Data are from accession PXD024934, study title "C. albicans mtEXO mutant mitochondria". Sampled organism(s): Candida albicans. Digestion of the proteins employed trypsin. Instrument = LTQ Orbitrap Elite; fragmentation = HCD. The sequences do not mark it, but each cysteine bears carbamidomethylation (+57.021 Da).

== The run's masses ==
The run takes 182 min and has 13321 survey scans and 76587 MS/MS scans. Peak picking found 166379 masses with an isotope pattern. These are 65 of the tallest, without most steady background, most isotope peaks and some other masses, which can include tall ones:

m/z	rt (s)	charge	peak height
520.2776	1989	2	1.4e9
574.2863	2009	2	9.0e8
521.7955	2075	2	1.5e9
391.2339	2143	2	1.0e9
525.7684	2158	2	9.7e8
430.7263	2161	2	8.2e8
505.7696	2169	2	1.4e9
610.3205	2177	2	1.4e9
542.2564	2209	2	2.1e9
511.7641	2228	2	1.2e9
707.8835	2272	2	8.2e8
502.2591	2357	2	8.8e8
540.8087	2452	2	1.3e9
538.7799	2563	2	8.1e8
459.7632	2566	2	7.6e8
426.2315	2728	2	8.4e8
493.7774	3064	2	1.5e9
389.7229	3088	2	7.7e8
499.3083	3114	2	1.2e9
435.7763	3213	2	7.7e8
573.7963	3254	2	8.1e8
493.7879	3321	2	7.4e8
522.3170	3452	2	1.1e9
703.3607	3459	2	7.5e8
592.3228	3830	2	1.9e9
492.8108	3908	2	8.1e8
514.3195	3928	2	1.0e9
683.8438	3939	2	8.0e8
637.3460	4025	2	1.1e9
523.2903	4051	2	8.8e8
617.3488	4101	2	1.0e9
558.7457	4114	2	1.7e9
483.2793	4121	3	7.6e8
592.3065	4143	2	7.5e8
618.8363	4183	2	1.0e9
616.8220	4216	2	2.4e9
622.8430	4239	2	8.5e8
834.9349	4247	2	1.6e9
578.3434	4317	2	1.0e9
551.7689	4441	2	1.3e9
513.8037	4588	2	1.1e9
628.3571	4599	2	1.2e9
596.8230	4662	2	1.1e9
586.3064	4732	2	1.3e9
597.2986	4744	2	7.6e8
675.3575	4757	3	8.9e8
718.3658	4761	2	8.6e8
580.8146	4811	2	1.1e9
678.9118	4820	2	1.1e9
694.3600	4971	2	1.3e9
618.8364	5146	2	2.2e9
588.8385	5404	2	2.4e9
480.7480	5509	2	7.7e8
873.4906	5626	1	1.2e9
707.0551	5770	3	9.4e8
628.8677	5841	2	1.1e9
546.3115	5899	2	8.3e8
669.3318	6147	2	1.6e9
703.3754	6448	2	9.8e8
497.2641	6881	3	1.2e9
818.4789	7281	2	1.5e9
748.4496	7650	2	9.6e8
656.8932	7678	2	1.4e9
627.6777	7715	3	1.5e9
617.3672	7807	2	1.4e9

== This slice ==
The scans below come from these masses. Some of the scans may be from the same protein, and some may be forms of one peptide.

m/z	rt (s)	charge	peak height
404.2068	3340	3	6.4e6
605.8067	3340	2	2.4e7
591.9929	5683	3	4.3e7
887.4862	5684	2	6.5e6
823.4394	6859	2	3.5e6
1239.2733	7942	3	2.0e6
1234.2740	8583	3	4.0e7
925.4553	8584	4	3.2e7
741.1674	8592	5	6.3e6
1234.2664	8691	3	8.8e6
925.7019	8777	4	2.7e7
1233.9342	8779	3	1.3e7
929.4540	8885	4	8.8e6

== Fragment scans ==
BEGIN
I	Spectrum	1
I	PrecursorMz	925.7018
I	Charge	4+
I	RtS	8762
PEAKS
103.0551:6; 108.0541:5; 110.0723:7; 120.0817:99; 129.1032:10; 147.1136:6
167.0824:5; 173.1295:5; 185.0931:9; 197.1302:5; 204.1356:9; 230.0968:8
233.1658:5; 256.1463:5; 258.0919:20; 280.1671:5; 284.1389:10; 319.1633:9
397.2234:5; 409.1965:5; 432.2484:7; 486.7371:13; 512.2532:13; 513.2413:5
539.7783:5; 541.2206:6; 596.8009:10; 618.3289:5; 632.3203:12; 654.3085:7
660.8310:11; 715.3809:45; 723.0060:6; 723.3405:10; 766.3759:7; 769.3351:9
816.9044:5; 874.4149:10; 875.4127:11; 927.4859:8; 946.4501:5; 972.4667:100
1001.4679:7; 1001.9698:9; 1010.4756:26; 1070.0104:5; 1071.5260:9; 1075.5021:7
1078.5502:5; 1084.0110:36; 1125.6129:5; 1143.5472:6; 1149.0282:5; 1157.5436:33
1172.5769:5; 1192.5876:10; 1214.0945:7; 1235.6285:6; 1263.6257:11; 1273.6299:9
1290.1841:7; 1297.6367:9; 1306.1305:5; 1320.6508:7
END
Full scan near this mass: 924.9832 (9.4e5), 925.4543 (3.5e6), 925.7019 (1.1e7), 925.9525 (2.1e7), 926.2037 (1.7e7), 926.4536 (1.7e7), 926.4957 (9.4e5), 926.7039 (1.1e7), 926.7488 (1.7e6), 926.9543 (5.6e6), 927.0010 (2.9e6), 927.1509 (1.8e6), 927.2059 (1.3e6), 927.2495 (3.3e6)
Fragment annotation: 147.1136 = y1 +K, 204.1356 = y2 +G, 319.1633 = y3 +D, 432.2484 = y4 +L, 618.3289 = y5 +W, 715.3809 = y6 +P, 875.4127 = y7 +C, 972.4667 = y8 +P, 486.7371 = y8(2+), 1071.5260 = y9 +V, 1172.5769 = y10 +T, 1273.6299 = y11 +T, 409.1965 = b3 +HDR, 1078.5502 = b10, 539.7783 = b10(2+), 1192.5876 = b11 +N, 596.8009 = b11(2+), 1263.6257 = b12 +A, 632.3203 = b12(2+), 1320.6508 = b13 +G, 660.8310 = b13(2+), 766.3759 = b15(2+) +PN, 816.9044 = b16(2+) +T, 874.4149 = b17(2+) +N[Deamidated], 946.4501 = b19(2+) +GS, 1010.4756 = b20(2+) +Q, 1084.0110 = b21(2+) +F, 723.0060 = b21(3+), 1157.5436 = b22(2+) +F, 1214.0945 = b23(2+) +I, 129.1032 = y1-H2O, 1001.4679 = b20-H2O(2+), 1001.9698 = b20-NH3(2+), 1075.5021 = b21-NH3(2+), 1149.0282 = b22-NH3(2+), 1306.1305 = b25-H2O(2+), 197.1302 = VP internal, 230.0968 = PC-CO internal, 256.1463 = PW-CO internal, 258.0919 = PC internal, 284.1389 = PW internal, 397.2234 = PWL internal, 512.2532 = PWLD internal, 654.3085 = PCPWL internal, 769.3351 = PCPWLD internal, 110.0723 = H immonium, 120.0817 = F immonium, 723.3405 = b21(3+) M+1
Hits: {"HDRPGLLSMANAGPNTN[Deamidated]GSQFFITTVPCPWLDGK": 0.98}

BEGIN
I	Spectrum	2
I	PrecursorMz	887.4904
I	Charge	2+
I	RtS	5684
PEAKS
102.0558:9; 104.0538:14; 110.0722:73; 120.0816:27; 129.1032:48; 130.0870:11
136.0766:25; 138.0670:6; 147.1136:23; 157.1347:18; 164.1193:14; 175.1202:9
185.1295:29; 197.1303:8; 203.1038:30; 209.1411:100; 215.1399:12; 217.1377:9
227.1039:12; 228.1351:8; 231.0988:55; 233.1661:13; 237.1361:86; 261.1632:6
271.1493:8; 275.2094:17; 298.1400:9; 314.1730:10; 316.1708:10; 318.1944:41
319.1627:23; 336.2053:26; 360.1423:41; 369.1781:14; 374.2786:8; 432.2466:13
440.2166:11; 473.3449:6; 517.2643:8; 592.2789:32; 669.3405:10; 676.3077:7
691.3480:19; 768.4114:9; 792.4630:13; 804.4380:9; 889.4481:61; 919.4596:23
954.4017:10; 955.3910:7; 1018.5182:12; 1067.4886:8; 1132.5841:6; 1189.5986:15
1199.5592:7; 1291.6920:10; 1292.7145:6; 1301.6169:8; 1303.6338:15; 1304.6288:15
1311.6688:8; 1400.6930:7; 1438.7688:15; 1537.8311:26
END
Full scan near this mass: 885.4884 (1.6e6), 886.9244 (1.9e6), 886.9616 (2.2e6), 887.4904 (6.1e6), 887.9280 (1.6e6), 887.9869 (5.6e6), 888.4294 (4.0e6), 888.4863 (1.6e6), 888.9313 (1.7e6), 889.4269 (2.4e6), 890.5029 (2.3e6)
Fragment annotation: 147.1136 = y1 +K, 275.2094 = y2 +K, 374.2786 = y3 +V, 473.3449 = y4 +V, 792.4630 = y7 +GFD, 1291.6920 = y12, 1438.7688 = y13 +F, 1537.8311 = y14 +V, 237.1361 = b2 +HV, 336.2053 = b3 +V, 669.3405 = b6 +FGE, 768.4114 = b7 +V, 1301.6169 = b12, 1400.6930 = b13 +V, 129.1032 = y1-H2O, 130.0870 = y1-NH3, 318.1944 = b3-H2O, 209.1411 = a2, 314.1730 = VVD internal, 102.0558 = E immonium, 110.0722 = H immonium, 120.0816 = F immonium
Hits: {"HVVFGEVVDGFDVVKK": 0.90}
Probably mixed in: TEELNGNVDIVCIGDK, 2+, precursor 888.44. Ions: 231.0988 = b2, 319.1627 = y3, 360.1423 = b3, 432.2466 = y4, 592.2789 = y5, 691.3480 = y6, 804.4380 = y7, 919.4596 = y8, 1189.5986 = y11, 1303.6338 = y12

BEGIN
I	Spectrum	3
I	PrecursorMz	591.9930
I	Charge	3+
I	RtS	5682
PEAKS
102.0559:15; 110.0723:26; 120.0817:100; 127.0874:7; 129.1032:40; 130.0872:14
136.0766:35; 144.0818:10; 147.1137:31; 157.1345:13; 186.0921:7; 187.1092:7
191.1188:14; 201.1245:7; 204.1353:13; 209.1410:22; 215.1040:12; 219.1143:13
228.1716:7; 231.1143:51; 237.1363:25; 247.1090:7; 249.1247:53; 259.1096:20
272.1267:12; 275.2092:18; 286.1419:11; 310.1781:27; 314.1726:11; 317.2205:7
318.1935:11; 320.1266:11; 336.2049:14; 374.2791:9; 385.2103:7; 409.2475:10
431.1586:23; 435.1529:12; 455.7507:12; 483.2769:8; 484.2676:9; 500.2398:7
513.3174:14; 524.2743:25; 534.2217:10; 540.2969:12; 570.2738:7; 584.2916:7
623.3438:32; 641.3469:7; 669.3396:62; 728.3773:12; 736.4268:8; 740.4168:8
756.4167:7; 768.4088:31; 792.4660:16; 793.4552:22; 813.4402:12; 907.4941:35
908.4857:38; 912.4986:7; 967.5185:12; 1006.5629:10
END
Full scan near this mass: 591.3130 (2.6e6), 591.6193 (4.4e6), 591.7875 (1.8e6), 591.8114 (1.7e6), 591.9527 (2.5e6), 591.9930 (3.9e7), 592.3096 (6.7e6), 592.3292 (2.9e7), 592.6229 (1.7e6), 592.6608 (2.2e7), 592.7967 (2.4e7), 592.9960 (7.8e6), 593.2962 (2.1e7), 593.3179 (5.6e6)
The same neutral mass as scan 2, at another charge and at about the same time. The peaks in common include scan 2's b2, b3, b6, b7, y1, y2, y3 and y7.
Fragment annotation: 147.1137 = y1 +K, 275.2092 = y2 +K, 374.2791 = y3 +V, 792.4660 = y7, 907.4941 = y8 +D, 1006.5629 = y9 +V, 237.1363 = b2 +HV, 336.2049 = b3 +V, 483.2769 = b4 +F, 540.2969 = b5 +G, 669.3396 = b6 +E, 768.4088 = b7 +V, 129.1032 = y1-H2O, 130.0872 = y1-NH3, 318.1935 = b3-H2O, 209.1410 = a2, 641.3469 = a6, 740.4168 = a7, 272.1267 = VDG internal, 286.1419 = GEV internal, 314.1726 = VVD internal, 320.1266 = DGF internal, 385.2103 = GEVV internal, 435.1529 = DGFD internal, 102.0559 = E immonium, 110.0723 = H immonium, 120.0817 = F immonium
Hits: {"HVVFGEVVDGFDVVKK": 0.99}

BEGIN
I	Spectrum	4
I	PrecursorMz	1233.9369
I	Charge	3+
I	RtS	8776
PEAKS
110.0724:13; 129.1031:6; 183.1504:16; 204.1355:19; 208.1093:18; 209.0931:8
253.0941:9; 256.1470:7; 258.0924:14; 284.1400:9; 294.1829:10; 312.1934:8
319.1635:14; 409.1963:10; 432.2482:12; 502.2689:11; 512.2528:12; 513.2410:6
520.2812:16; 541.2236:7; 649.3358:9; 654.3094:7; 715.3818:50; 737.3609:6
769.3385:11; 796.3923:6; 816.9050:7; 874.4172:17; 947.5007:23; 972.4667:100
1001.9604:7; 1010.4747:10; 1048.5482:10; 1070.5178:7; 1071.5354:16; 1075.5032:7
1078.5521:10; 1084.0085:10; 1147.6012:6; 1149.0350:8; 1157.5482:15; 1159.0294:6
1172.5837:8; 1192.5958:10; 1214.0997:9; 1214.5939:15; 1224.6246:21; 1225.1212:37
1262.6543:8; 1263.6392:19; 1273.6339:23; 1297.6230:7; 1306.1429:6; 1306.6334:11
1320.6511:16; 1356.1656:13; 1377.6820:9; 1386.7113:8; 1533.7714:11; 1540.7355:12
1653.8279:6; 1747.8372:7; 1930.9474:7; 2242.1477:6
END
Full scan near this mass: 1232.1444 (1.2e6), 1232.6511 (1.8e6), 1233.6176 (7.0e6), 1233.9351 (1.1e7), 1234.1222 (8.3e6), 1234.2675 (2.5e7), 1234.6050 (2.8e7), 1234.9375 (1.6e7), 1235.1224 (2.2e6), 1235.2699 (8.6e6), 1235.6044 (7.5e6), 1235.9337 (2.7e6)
The same neutral mass as scan 1, in a different charge state and at about the same time. Recurring here: that scan's y2, y3, y4, y6, y8, y9, y10 and y11.
Fragment annotation: 204.1355 = y2 +GK, 319.1635 = y3 +D, 432.2482 = y4 +L, 715.3818 = y6 +PW, 972.4667 = y8 +PC, 1071.5354 = y9 +V, 1172.5837 = y10 +T, 1273.6339 = y11 +T, 1386.7113 = y12 +I, 253.0941 = b2 +HD, 409.1963 = b3 +R, 1078.5521 = b10, 1192.5958 = b11 +N, 1263.6392 = b12 +A, 1320.6511 = b13 +G, 816.9050 = b16(2+) +PNT, 1747.8372 = b17 +N[Deamidated], 874.4172 = b17(2+), 1010.4747 = b20(2+) +GSQ, 1084.0085 = b21(2+) +F, 1157.5482 = b22(2+) +F, 129.1031 = y1-H2O, 1001.9604 = b20-NH3(2+), 1075.5032 = b21-NH3(2+), 1149.0350 = b22-NH3(2+), 1356.1656 = b26-NH3(2+), 256.1470 = PW-CO internal, 258.0924 = PC internal, 284.1400 = PW internal, 512.2528 = PWLD internal, 541.2236 = PCPW internal, 654.3094 = PCPWL internal, 769.3385 = PCPWLD internal, 110.0724 = H immonium
Hits: {"HDRPGLLSMANAGPNTN[Deamidated]GSQFFITTVPCPWLDGK": 0.98}

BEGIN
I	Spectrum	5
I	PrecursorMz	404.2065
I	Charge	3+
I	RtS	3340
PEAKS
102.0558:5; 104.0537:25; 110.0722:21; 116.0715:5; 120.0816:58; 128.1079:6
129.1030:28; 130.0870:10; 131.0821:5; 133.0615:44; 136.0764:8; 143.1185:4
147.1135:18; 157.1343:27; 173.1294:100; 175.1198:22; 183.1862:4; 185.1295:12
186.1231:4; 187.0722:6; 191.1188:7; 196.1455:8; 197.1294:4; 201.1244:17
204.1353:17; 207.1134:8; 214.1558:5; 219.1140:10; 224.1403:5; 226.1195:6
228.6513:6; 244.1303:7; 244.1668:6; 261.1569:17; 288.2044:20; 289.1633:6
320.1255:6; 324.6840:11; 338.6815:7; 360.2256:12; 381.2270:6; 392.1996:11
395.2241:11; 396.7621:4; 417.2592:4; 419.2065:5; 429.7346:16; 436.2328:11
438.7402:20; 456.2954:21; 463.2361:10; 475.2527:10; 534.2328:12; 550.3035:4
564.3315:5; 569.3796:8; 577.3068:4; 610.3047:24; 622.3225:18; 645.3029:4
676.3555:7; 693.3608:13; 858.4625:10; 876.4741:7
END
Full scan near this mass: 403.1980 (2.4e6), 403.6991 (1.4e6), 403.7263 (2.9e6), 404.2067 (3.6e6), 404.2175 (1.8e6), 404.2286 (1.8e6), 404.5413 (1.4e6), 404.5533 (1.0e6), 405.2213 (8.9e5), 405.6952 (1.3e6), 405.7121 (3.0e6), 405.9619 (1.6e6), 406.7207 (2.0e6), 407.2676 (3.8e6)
Fragment annotation: 133.0615 = y1 +N, 676.3555 = b6, 338.6815 = b6(2+), 395.2241 = b7(2+) +L, 876.4741 = b8 +S, 438.7402 = b8(2+), 187.0722 = y2-NH3, 858.4625 = b8-H2O, 429.7346 = b8-H2O(2+), 104.0537 = M immonium, 110.0722 = H immonium
Hits: {"HDRPGLLSMAN": 0.65, "another sequence or form": 0.35}

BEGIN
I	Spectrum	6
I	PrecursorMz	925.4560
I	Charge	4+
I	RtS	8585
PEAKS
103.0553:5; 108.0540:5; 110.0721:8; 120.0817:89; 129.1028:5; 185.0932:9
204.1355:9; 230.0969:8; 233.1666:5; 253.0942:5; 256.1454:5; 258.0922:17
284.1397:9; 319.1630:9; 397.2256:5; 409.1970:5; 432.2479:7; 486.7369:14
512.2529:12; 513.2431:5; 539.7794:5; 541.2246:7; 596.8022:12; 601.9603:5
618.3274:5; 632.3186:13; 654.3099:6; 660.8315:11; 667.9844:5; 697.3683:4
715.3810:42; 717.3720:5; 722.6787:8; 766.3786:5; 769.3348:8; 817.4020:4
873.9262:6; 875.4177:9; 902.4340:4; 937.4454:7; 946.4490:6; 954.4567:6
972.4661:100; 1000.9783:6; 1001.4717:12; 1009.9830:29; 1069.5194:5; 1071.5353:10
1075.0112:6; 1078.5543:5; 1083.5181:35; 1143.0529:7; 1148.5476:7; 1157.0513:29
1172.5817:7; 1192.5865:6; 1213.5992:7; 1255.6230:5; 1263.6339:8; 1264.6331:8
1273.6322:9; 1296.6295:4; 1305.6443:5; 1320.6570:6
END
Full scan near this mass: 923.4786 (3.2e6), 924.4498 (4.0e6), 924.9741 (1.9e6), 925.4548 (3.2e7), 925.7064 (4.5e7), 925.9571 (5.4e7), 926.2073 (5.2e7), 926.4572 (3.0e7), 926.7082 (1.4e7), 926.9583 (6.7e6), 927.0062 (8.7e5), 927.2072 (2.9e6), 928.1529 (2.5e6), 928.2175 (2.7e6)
Compared with scan 1, the neutral mass is about 0.98 Da lighter. The peaks in common include that scan's y5, y6, y7, y8, y8(2+), y9, y10 and y11. Moved by the same mass, divided by the ion's charge: that scan's b17(2+) to 873.9262, b20(2+) to 1009.9830, b21(2+) to 1083.5181, b21(3+) to 722.6787, b22(2+) to 1157.0513.
Fragment annotation: 204.1355 = y2 +GK, 319.1630 = y3 +D, 432.2479 = y4 +L, 618.3274 = y5 +W, 715.3810 = y6 +P, 875.4177 = y7 +C, 972.4661 = y8 +P, 486.7369 = y8(2+), 1071.5353 = y9 +V, 1172.5817 = y10 +T, 1273.6322 = y11 +T, 253.0942 = b2 +HD, 409.1970 = b3 +R, 1078.5543 = b10, 539.7794 = b10(2+), 1192.5865 = b11 +N, 596.8022 = b11(2+), 1263.6339 = b12 +A, 632.3186 = b12(2+), 1320.6570 = b13 +G, 660.8315 = b13(2+), 766.3786 = b15(2+) +PN, 873.9262 = b17(2+) +TN, 902.4340 = b18(2+) +G, 601.9603 = b18(3+), 1009.9830 = b20(2+) +SQ, 1083.5181 = b21(2+) +F, 722.6787 = b21(3+), 1157.0513 = b22(2+) +F, 1213.5992 = b23(2+) +I, 129.1028 = y1-H2O, 697.3683 = y6-H2O, 954.4567 = y8-H2O, 1255.6230 = y11-H2O, 937.4454 = b19-NH3(2+), 1000.9783 = b20-H2O(2+), 1001.4717 = b20-NH3(2+), 1075.0112 = b21-NH3(2+), 1148.5476 = b22-NH3(2+), 1305.6443 = b25-H2O(2+), 230.0969 = PC-CO internal, 256.1454 = PW-CO internal, 258.0922 = PC internal, 284.1397 = PW internal, 397.2256 = PWL internal, 512.2529 = PWLD internal, 541.2246 = PCPW internal, 654.3099 = PCPWL internal, 769.3348 = PCPWLD internal, 110.0721 = H immonium, 120.0817 = F immonium, 1264.6331 = b12 M+1
Hits: {"HDRPGLLSMANAGPNTNGSQFFITTVPCPWLDGK": 0.99}

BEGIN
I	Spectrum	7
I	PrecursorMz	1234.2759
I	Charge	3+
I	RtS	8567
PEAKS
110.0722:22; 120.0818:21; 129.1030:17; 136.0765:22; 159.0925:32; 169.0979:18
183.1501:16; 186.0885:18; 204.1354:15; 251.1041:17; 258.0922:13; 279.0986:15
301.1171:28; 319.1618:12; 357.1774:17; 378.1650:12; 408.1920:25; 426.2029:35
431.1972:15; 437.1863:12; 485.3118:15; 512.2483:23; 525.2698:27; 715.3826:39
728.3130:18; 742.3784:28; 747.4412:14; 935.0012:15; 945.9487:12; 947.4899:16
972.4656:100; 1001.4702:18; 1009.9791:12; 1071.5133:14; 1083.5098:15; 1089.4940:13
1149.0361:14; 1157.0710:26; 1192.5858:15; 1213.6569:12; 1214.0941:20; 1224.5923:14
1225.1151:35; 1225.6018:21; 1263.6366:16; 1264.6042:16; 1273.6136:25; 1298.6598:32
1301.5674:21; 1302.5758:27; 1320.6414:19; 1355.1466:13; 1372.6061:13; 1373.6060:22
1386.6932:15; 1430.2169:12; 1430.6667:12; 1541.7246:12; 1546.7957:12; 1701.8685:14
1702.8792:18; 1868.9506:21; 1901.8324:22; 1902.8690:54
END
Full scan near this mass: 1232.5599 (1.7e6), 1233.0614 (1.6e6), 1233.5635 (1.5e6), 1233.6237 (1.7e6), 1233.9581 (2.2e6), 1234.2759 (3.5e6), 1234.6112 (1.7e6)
Fragment annotation: 204.1354 = y2 +GK, 319.1618 = y3 +D, 715.3826 = y6 +PWL, 972.4656 = y8 +PC, 1071.5133 = y9 +V, 1273.6136 = y11 +TT, 1386.6932 = y12 +I, 1192.5858 = b11, 1263.6366 = b12 +A, 1320.6414 = b13 +G, 945.9487 = b19(2+), 1009.9791 = b20(2+) +Q, 1083.5098 = b21(2+) +F, 129.1030 = y1-H2O, 1001.4702 = b20-NH3(2+), 1355.1466 = b26-H2O(2+), 512.2483 = PWLD internal, 110.0722 = H immonium, 120.0818 = F immonium, 159.0925 = W immonium
Hits: {"HDRPGLLSMANAGPNTNGSQFFITTVPCPWLDGK with an M+2 precursor": 0.90}

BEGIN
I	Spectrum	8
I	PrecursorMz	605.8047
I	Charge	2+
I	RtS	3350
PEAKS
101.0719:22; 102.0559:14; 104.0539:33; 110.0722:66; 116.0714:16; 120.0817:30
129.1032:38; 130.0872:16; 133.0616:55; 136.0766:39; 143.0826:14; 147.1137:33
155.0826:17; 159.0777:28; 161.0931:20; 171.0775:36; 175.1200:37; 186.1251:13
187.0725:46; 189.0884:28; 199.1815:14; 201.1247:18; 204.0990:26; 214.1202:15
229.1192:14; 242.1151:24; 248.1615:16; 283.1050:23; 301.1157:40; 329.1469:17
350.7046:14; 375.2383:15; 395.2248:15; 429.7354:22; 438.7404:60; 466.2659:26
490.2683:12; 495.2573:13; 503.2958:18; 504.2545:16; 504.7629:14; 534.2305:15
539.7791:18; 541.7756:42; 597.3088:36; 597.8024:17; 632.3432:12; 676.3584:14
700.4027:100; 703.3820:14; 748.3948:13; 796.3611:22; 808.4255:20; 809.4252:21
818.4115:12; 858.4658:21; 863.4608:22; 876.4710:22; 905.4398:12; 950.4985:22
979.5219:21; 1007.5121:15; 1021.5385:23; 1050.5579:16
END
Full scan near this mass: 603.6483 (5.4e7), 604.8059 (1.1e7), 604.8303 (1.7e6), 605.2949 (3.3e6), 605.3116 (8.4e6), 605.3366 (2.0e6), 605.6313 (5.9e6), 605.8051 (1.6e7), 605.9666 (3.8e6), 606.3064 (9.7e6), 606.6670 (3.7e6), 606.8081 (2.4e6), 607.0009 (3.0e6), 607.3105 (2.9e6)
Fragment annotation: 133.0616 = y1 +N, 204.0990 = y2 +A, 676.3584 = b6, 395.2248 = b7(2+) +L, 876.4710 = b8 +S, 438.7404 = b8(2+), 1007.5121 = b9 +M, 504.2545 = b9(2+), 539.7791 = b10(2+) +A, 187.0725 = y2-NH3, 858.4658 = b8-H2O, 429.7354 = b8-H2O(2+), 495.2573 = b9-H2O(2+), 979.5219 = a9, 104.0539 = M immonium, 110.0722 = H immonium
Hits: {"HDRPGLLSMAN": 0.98}

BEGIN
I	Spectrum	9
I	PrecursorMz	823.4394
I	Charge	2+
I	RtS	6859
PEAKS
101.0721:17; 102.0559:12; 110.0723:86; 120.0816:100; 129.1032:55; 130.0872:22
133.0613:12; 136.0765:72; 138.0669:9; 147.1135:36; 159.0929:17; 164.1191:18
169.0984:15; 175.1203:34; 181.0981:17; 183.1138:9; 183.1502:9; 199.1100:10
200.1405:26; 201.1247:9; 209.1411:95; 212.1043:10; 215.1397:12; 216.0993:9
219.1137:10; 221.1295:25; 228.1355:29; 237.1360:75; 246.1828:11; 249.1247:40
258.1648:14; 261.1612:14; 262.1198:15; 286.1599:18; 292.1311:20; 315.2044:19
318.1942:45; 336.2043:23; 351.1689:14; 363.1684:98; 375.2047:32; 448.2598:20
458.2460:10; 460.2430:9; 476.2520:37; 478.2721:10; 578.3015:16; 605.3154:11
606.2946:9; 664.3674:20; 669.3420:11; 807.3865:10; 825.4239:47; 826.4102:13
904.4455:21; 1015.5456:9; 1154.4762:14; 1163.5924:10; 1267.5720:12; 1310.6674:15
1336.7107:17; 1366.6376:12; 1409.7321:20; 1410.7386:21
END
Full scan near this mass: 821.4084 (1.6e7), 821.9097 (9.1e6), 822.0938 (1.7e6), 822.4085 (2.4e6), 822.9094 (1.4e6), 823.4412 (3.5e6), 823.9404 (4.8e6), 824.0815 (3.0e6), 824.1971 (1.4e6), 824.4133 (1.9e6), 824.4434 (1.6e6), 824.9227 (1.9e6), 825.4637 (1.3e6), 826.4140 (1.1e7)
Against scan 3, the neutral mass is about 128.09 Da lighter. Shared peaks include that scan's b2, b3, b6 and y1. Moved by the same mass: scan 3's y3 to 246.1828 (y2 here), y7 to 664.3674 (y6 here).
Fragment annotation: 147.1135 = y1 +K, 246.1828 = y2 +V, 664.3674 = y6, 1163.5924 = y11, 1310.6674 = y12 +F, 1409.7321 = y13 +V, 237.1360 = b2 +HV, 336.2043 = b3 +V, 669.3420 = b6 +FGE, 129.1032 = y1-H2O, 130.0872 = y1-NH3, 318.1942 = b3-H2O, 209.1411 = a2, 102.0559 = E immonium, 110.0723 = H immonium, 120.0816 = F immonium, 1410.7386 = y13 M+1
Hits: {"HVVFGEVVDGFDVVK": 0.99}

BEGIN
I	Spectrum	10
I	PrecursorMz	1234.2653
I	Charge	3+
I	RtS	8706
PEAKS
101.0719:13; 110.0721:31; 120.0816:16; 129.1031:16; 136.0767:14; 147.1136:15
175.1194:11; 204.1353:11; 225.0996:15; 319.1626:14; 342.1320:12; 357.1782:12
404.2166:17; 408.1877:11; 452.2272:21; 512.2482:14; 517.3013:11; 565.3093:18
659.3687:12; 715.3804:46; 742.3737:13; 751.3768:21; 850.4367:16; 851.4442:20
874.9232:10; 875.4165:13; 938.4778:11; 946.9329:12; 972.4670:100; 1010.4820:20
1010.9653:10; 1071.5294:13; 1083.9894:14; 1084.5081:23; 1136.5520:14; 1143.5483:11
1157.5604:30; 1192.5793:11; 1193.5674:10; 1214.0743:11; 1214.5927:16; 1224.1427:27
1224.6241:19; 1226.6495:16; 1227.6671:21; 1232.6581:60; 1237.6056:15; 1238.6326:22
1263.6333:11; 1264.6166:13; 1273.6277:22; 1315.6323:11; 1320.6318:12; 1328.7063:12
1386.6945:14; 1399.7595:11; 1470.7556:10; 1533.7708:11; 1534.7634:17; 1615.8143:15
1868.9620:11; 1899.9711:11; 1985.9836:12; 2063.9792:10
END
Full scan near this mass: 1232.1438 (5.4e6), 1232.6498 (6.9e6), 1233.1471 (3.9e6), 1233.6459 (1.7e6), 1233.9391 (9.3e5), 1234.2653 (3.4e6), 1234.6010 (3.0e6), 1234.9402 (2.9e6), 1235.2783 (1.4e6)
Fragment annotation: 147.1136 = y1 +K, 204.1353 = y2 +G, 319.1626 = y3 +D, 715.3804 = y6 +PWL, 875.4165 = y7 +C, 972.4670 = y8 +P, 1071.5294 = y9 +V, 1273.6277 = y11 +TT, 1386.6945 = y12 +I, 1533.7708 = y13 +F, 1192.5793 = b11, 1263.6333 = b12 +A, 1320.6318 = b13 +G, 1010.4820 = b20(2+), 1083.9894 = b21(2+) +F, 1214.0743 = b23(2+) +FI, 1264.6166 = b24(2+) +T, 129.1031 = y1-H2O, 225.0996 = a2, 101.0719 = Q immonium, 110.0721 = H immonium, 120.0816 = F immonium, 1534.7634 = y13 M+1
Hits: {"HDRPGLLSMANAGPNTN[Deamidated]GSQFFITTVPCPWLDGK with an M+1 precursor": 0.70, "HDRPGLLSMANAGPN[Deamidated]TNGSQFFITTVPCPWLDGK with an M+1 precursor": 0.10, "another sequence or form": 0.20}

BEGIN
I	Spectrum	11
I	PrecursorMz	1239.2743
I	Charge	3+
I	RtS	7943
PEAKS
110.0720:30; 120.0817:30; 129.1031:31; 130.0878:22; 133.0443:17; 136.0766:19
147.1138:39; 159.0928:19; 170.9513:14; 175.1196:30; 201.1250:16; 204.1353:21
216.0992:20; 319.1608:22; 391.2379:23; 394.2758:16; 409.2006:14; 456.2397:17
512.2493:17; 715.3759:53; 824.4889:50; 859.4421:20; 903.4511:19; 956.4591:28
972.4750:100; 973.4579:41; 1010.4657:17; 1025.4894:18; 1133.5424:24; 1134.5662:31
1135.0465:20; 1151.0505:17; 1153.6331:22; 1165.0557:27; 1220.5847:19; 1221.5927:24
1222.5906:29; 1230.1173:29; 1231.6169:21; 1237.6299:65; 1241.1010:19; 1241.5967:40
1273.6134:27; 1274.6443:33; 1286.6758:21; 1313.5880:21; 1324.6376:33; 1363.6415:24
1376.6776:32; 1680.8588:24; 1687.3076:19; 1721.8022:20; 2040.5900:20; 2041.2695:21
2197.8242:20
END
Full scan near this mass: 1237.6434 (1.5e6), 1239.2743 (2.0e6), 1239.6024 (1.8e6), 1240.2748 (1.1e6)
Fragment annotation: 147.1138 = y1 +K, 204.1353 = y2 +G, 319.1608 = y3 +D, 715.3759 = y6 +PWL, 972.4750 = y8 +PC, 1273.6134 = y11 +TTV, 1680.8588 = y14 +FFI, 409.2006 = b3 +HDR, 512.2493 = b9(2+), 1165.0557 = b22(2+), 1221.5927 = b23(2+) +I, 129.1031 = y1-H2O, 130.0878 = y1-NH3, 1025.4894 = y18-NH3(2+), 859.4421 = b8-NH3, 1363.6415 = b26-NH3(2+), 110.0720 = H immonium, 120.0817 = F immonium, 133.0443 = C(cam) immonium, 159.0928 = W immonium
Hits: {"HDRPGLLSM[Oxidation]ANAGPNTNGSQFFITTVPCPWLDGK with an M+1 precursor": 0.85, "another sequence or form": 0.15}

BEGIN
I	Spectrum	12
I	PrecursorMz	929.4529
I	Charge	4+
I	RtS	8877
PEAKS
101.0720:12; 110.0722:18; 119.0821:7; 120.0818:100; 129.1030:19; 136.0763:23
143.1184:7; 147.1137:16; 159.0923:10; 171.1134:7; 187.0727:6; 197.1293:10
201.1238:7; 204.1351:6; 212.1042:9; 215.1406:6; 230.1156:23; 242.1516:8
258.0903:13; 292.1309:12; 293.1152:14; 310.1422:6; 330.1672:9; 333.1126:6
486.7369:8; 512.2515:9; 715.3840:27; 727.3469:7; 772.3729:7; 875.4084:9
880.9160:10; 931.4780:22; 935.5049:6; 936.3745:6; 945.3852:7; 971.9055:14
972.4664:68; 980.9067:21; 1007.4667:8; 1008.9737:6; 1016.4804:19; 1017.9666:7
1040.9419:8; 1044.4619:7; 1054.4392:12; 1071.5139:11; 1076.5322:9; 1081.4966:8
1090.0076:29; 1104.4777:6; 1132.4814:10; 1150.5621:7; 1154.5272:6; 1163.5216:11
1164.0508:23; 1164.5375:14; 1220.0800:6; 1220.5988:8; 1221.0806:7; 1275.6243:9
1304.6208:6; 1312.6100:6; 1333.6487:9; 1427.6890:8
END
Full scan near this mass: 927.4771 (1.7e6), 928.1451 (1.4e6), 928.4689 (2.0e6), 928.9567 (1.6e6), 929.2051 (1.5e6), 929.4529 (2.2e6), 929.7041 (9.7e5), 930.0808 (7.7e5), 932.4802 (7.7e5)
Relative to scan 6, this peptide measures about 15.99 Da heavier. The peaks in common include that scan's y2, y6, y7, y8, y8(2+) and y9. Moved by the same mass, divided by the ion's charge: that scan's b20(2+) to 1017.9666.
Fragment annotation: 147.1137 = y1 +K, 204.1351 = y2 +G, 715.3840 = y6, 875.4084 = y7 +C, 972.4664 = y8 +P, 486.7369 = y8(2+), 1071.5139 = y9 +V, 512.2515 = b9(2+), 1017.9666 = b20(2+), 129.1030 = y1-H2O, 330.1672 = b6-NH3(2+), 1076.5322 = b10-H2O, 1008.9737 = b20-H2O(2+), 101.0720 = Q immonium, 110.0722 = H immonium, 120.0818 = F immonium, 159.0923 = W immonium
Hits: {"HDRPGLLSM[Oxidation]ANAGPNTNGSQFFITTVPCPWLDGK": 0.55, "another sequence or form": 0.45}

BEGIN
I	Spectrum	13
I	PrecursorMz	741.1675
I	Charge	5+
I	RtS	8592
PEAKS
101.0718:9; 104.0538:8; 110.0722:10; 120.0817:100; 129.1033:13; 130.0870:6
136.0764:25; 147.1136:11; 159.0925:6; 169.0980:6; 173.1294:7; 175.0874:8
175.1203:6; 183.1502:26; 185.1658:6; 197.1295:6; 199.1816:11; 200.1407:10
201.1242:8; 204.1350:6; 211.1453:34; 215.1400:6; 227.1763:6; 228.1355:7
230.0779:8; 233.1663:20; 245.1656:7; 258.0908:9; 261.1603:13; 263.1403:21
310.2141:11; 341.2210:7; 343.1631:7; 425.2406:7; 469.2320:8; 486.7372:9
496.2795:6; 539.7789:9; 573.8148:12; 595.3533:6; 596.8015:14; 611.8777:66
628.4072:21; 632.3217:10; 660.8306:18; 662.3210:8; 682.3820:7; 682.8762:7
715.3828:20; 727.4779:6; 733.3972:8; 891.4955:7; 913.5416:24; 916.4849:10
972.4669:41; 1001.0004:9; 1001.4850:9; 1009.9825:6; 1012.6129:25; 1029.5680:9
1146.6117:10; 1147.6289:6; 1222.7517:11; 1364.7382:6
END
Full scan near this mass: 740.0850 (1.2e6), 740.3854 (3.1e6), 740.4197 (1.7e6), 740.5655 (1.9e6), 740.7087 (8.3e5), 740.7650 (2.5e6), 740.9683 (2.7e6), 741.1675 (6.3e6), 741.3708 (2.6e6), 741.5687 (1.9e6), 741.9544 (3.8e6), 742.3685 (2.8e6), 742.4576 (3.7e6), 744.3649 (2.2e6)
Fragment annotation: 147.1136 = y1 +K, 204.1350 = y2 +G, 715.3828 = y6, 972.4669 = y8 +PC, 486.7372 = y8(2+), 539.7789 = b10(2+), 596.8015 = b11(2+) +N, 632.3217 = b12(2+) +A, 660.8306 = b13(2+) +G, 1009.9825 = b20(2+), 129.1033 = y1-H2O, 130.0870 = y1-NH3, 101.0718 = Q immonium, 104.0538 = M immonium, 110.0722 = H immonium, 120.0817 = F immonium, 159.0925 = W immonium
Hits: {"HDRPGLLSMANAGPNTNGSQFFITTVPCPWLDGK with an M+3 precursor": 0.85, "another sequence or form": 0.15}

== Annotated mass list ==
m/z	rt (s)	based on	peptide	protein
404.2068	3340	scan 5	HDRPGLLSMAN (uncertain)	CPR3, if the peptide is right
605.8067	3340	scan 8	HDRPGLLSMAN	CPR3
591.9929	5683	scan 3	HVVFGEVVDGFDVVKK	CPR3
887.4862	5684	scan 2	HVVFGEVVDGFDVVKK	CPR3
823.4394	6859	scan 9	HVVFGEVVDGFDVVK	CPR3
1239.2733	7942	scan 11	HDRPGLLSM[Oxidation]ANAGPNTNGSQFFITTVPCPWLDGK with an M+1 precursor	CPR3
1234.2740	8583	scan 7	HDRPGLLSMANAGPNTNGSQFFITTVPCPWLDGK with an M+2 precursor	CPR3
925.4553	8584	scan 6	HDRPGLLSMANAGPNTNGSQFFITTVPCPWLDGK	CPR3
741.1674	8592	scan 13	HDRPGLLSMANAGPNTNGSQFFITTVPCPWLDGK with an M+3 precursor	CPR3
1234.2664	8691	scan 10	HDRPGLLSMANAGPNTN[Deamidated]GSQFFITTVPCPWLDGK with an M+1 precursor (uncertain)	CPR3
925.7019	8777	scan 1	HDRPGLLSMANAGPNTN[Deamidated]GSQFFITTVPCPWLDGK	CPR3
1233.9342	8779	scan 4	HDRPGLLSMANAGPNTN[Deamidated]GSQFFITTVPCPWLDGK	CPR3
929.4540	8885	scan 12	HDRPGLLSM[Oxidation]ANAGPNTNGSQFFITTVPCPWLDGK (uncertain)	CPR3, if the peptide is right

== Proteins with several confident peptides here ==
- Scans 1, 2, 3, 4, 6, 7, 8, 9, 10, 11 and 13: 4 peptides of Peptidyl-prolyl cis-trans isomerase (CPR3, Q5ALM6). These scans cover residues 117-166 of its 191 residues. Scans 5 and 12 may belong here too.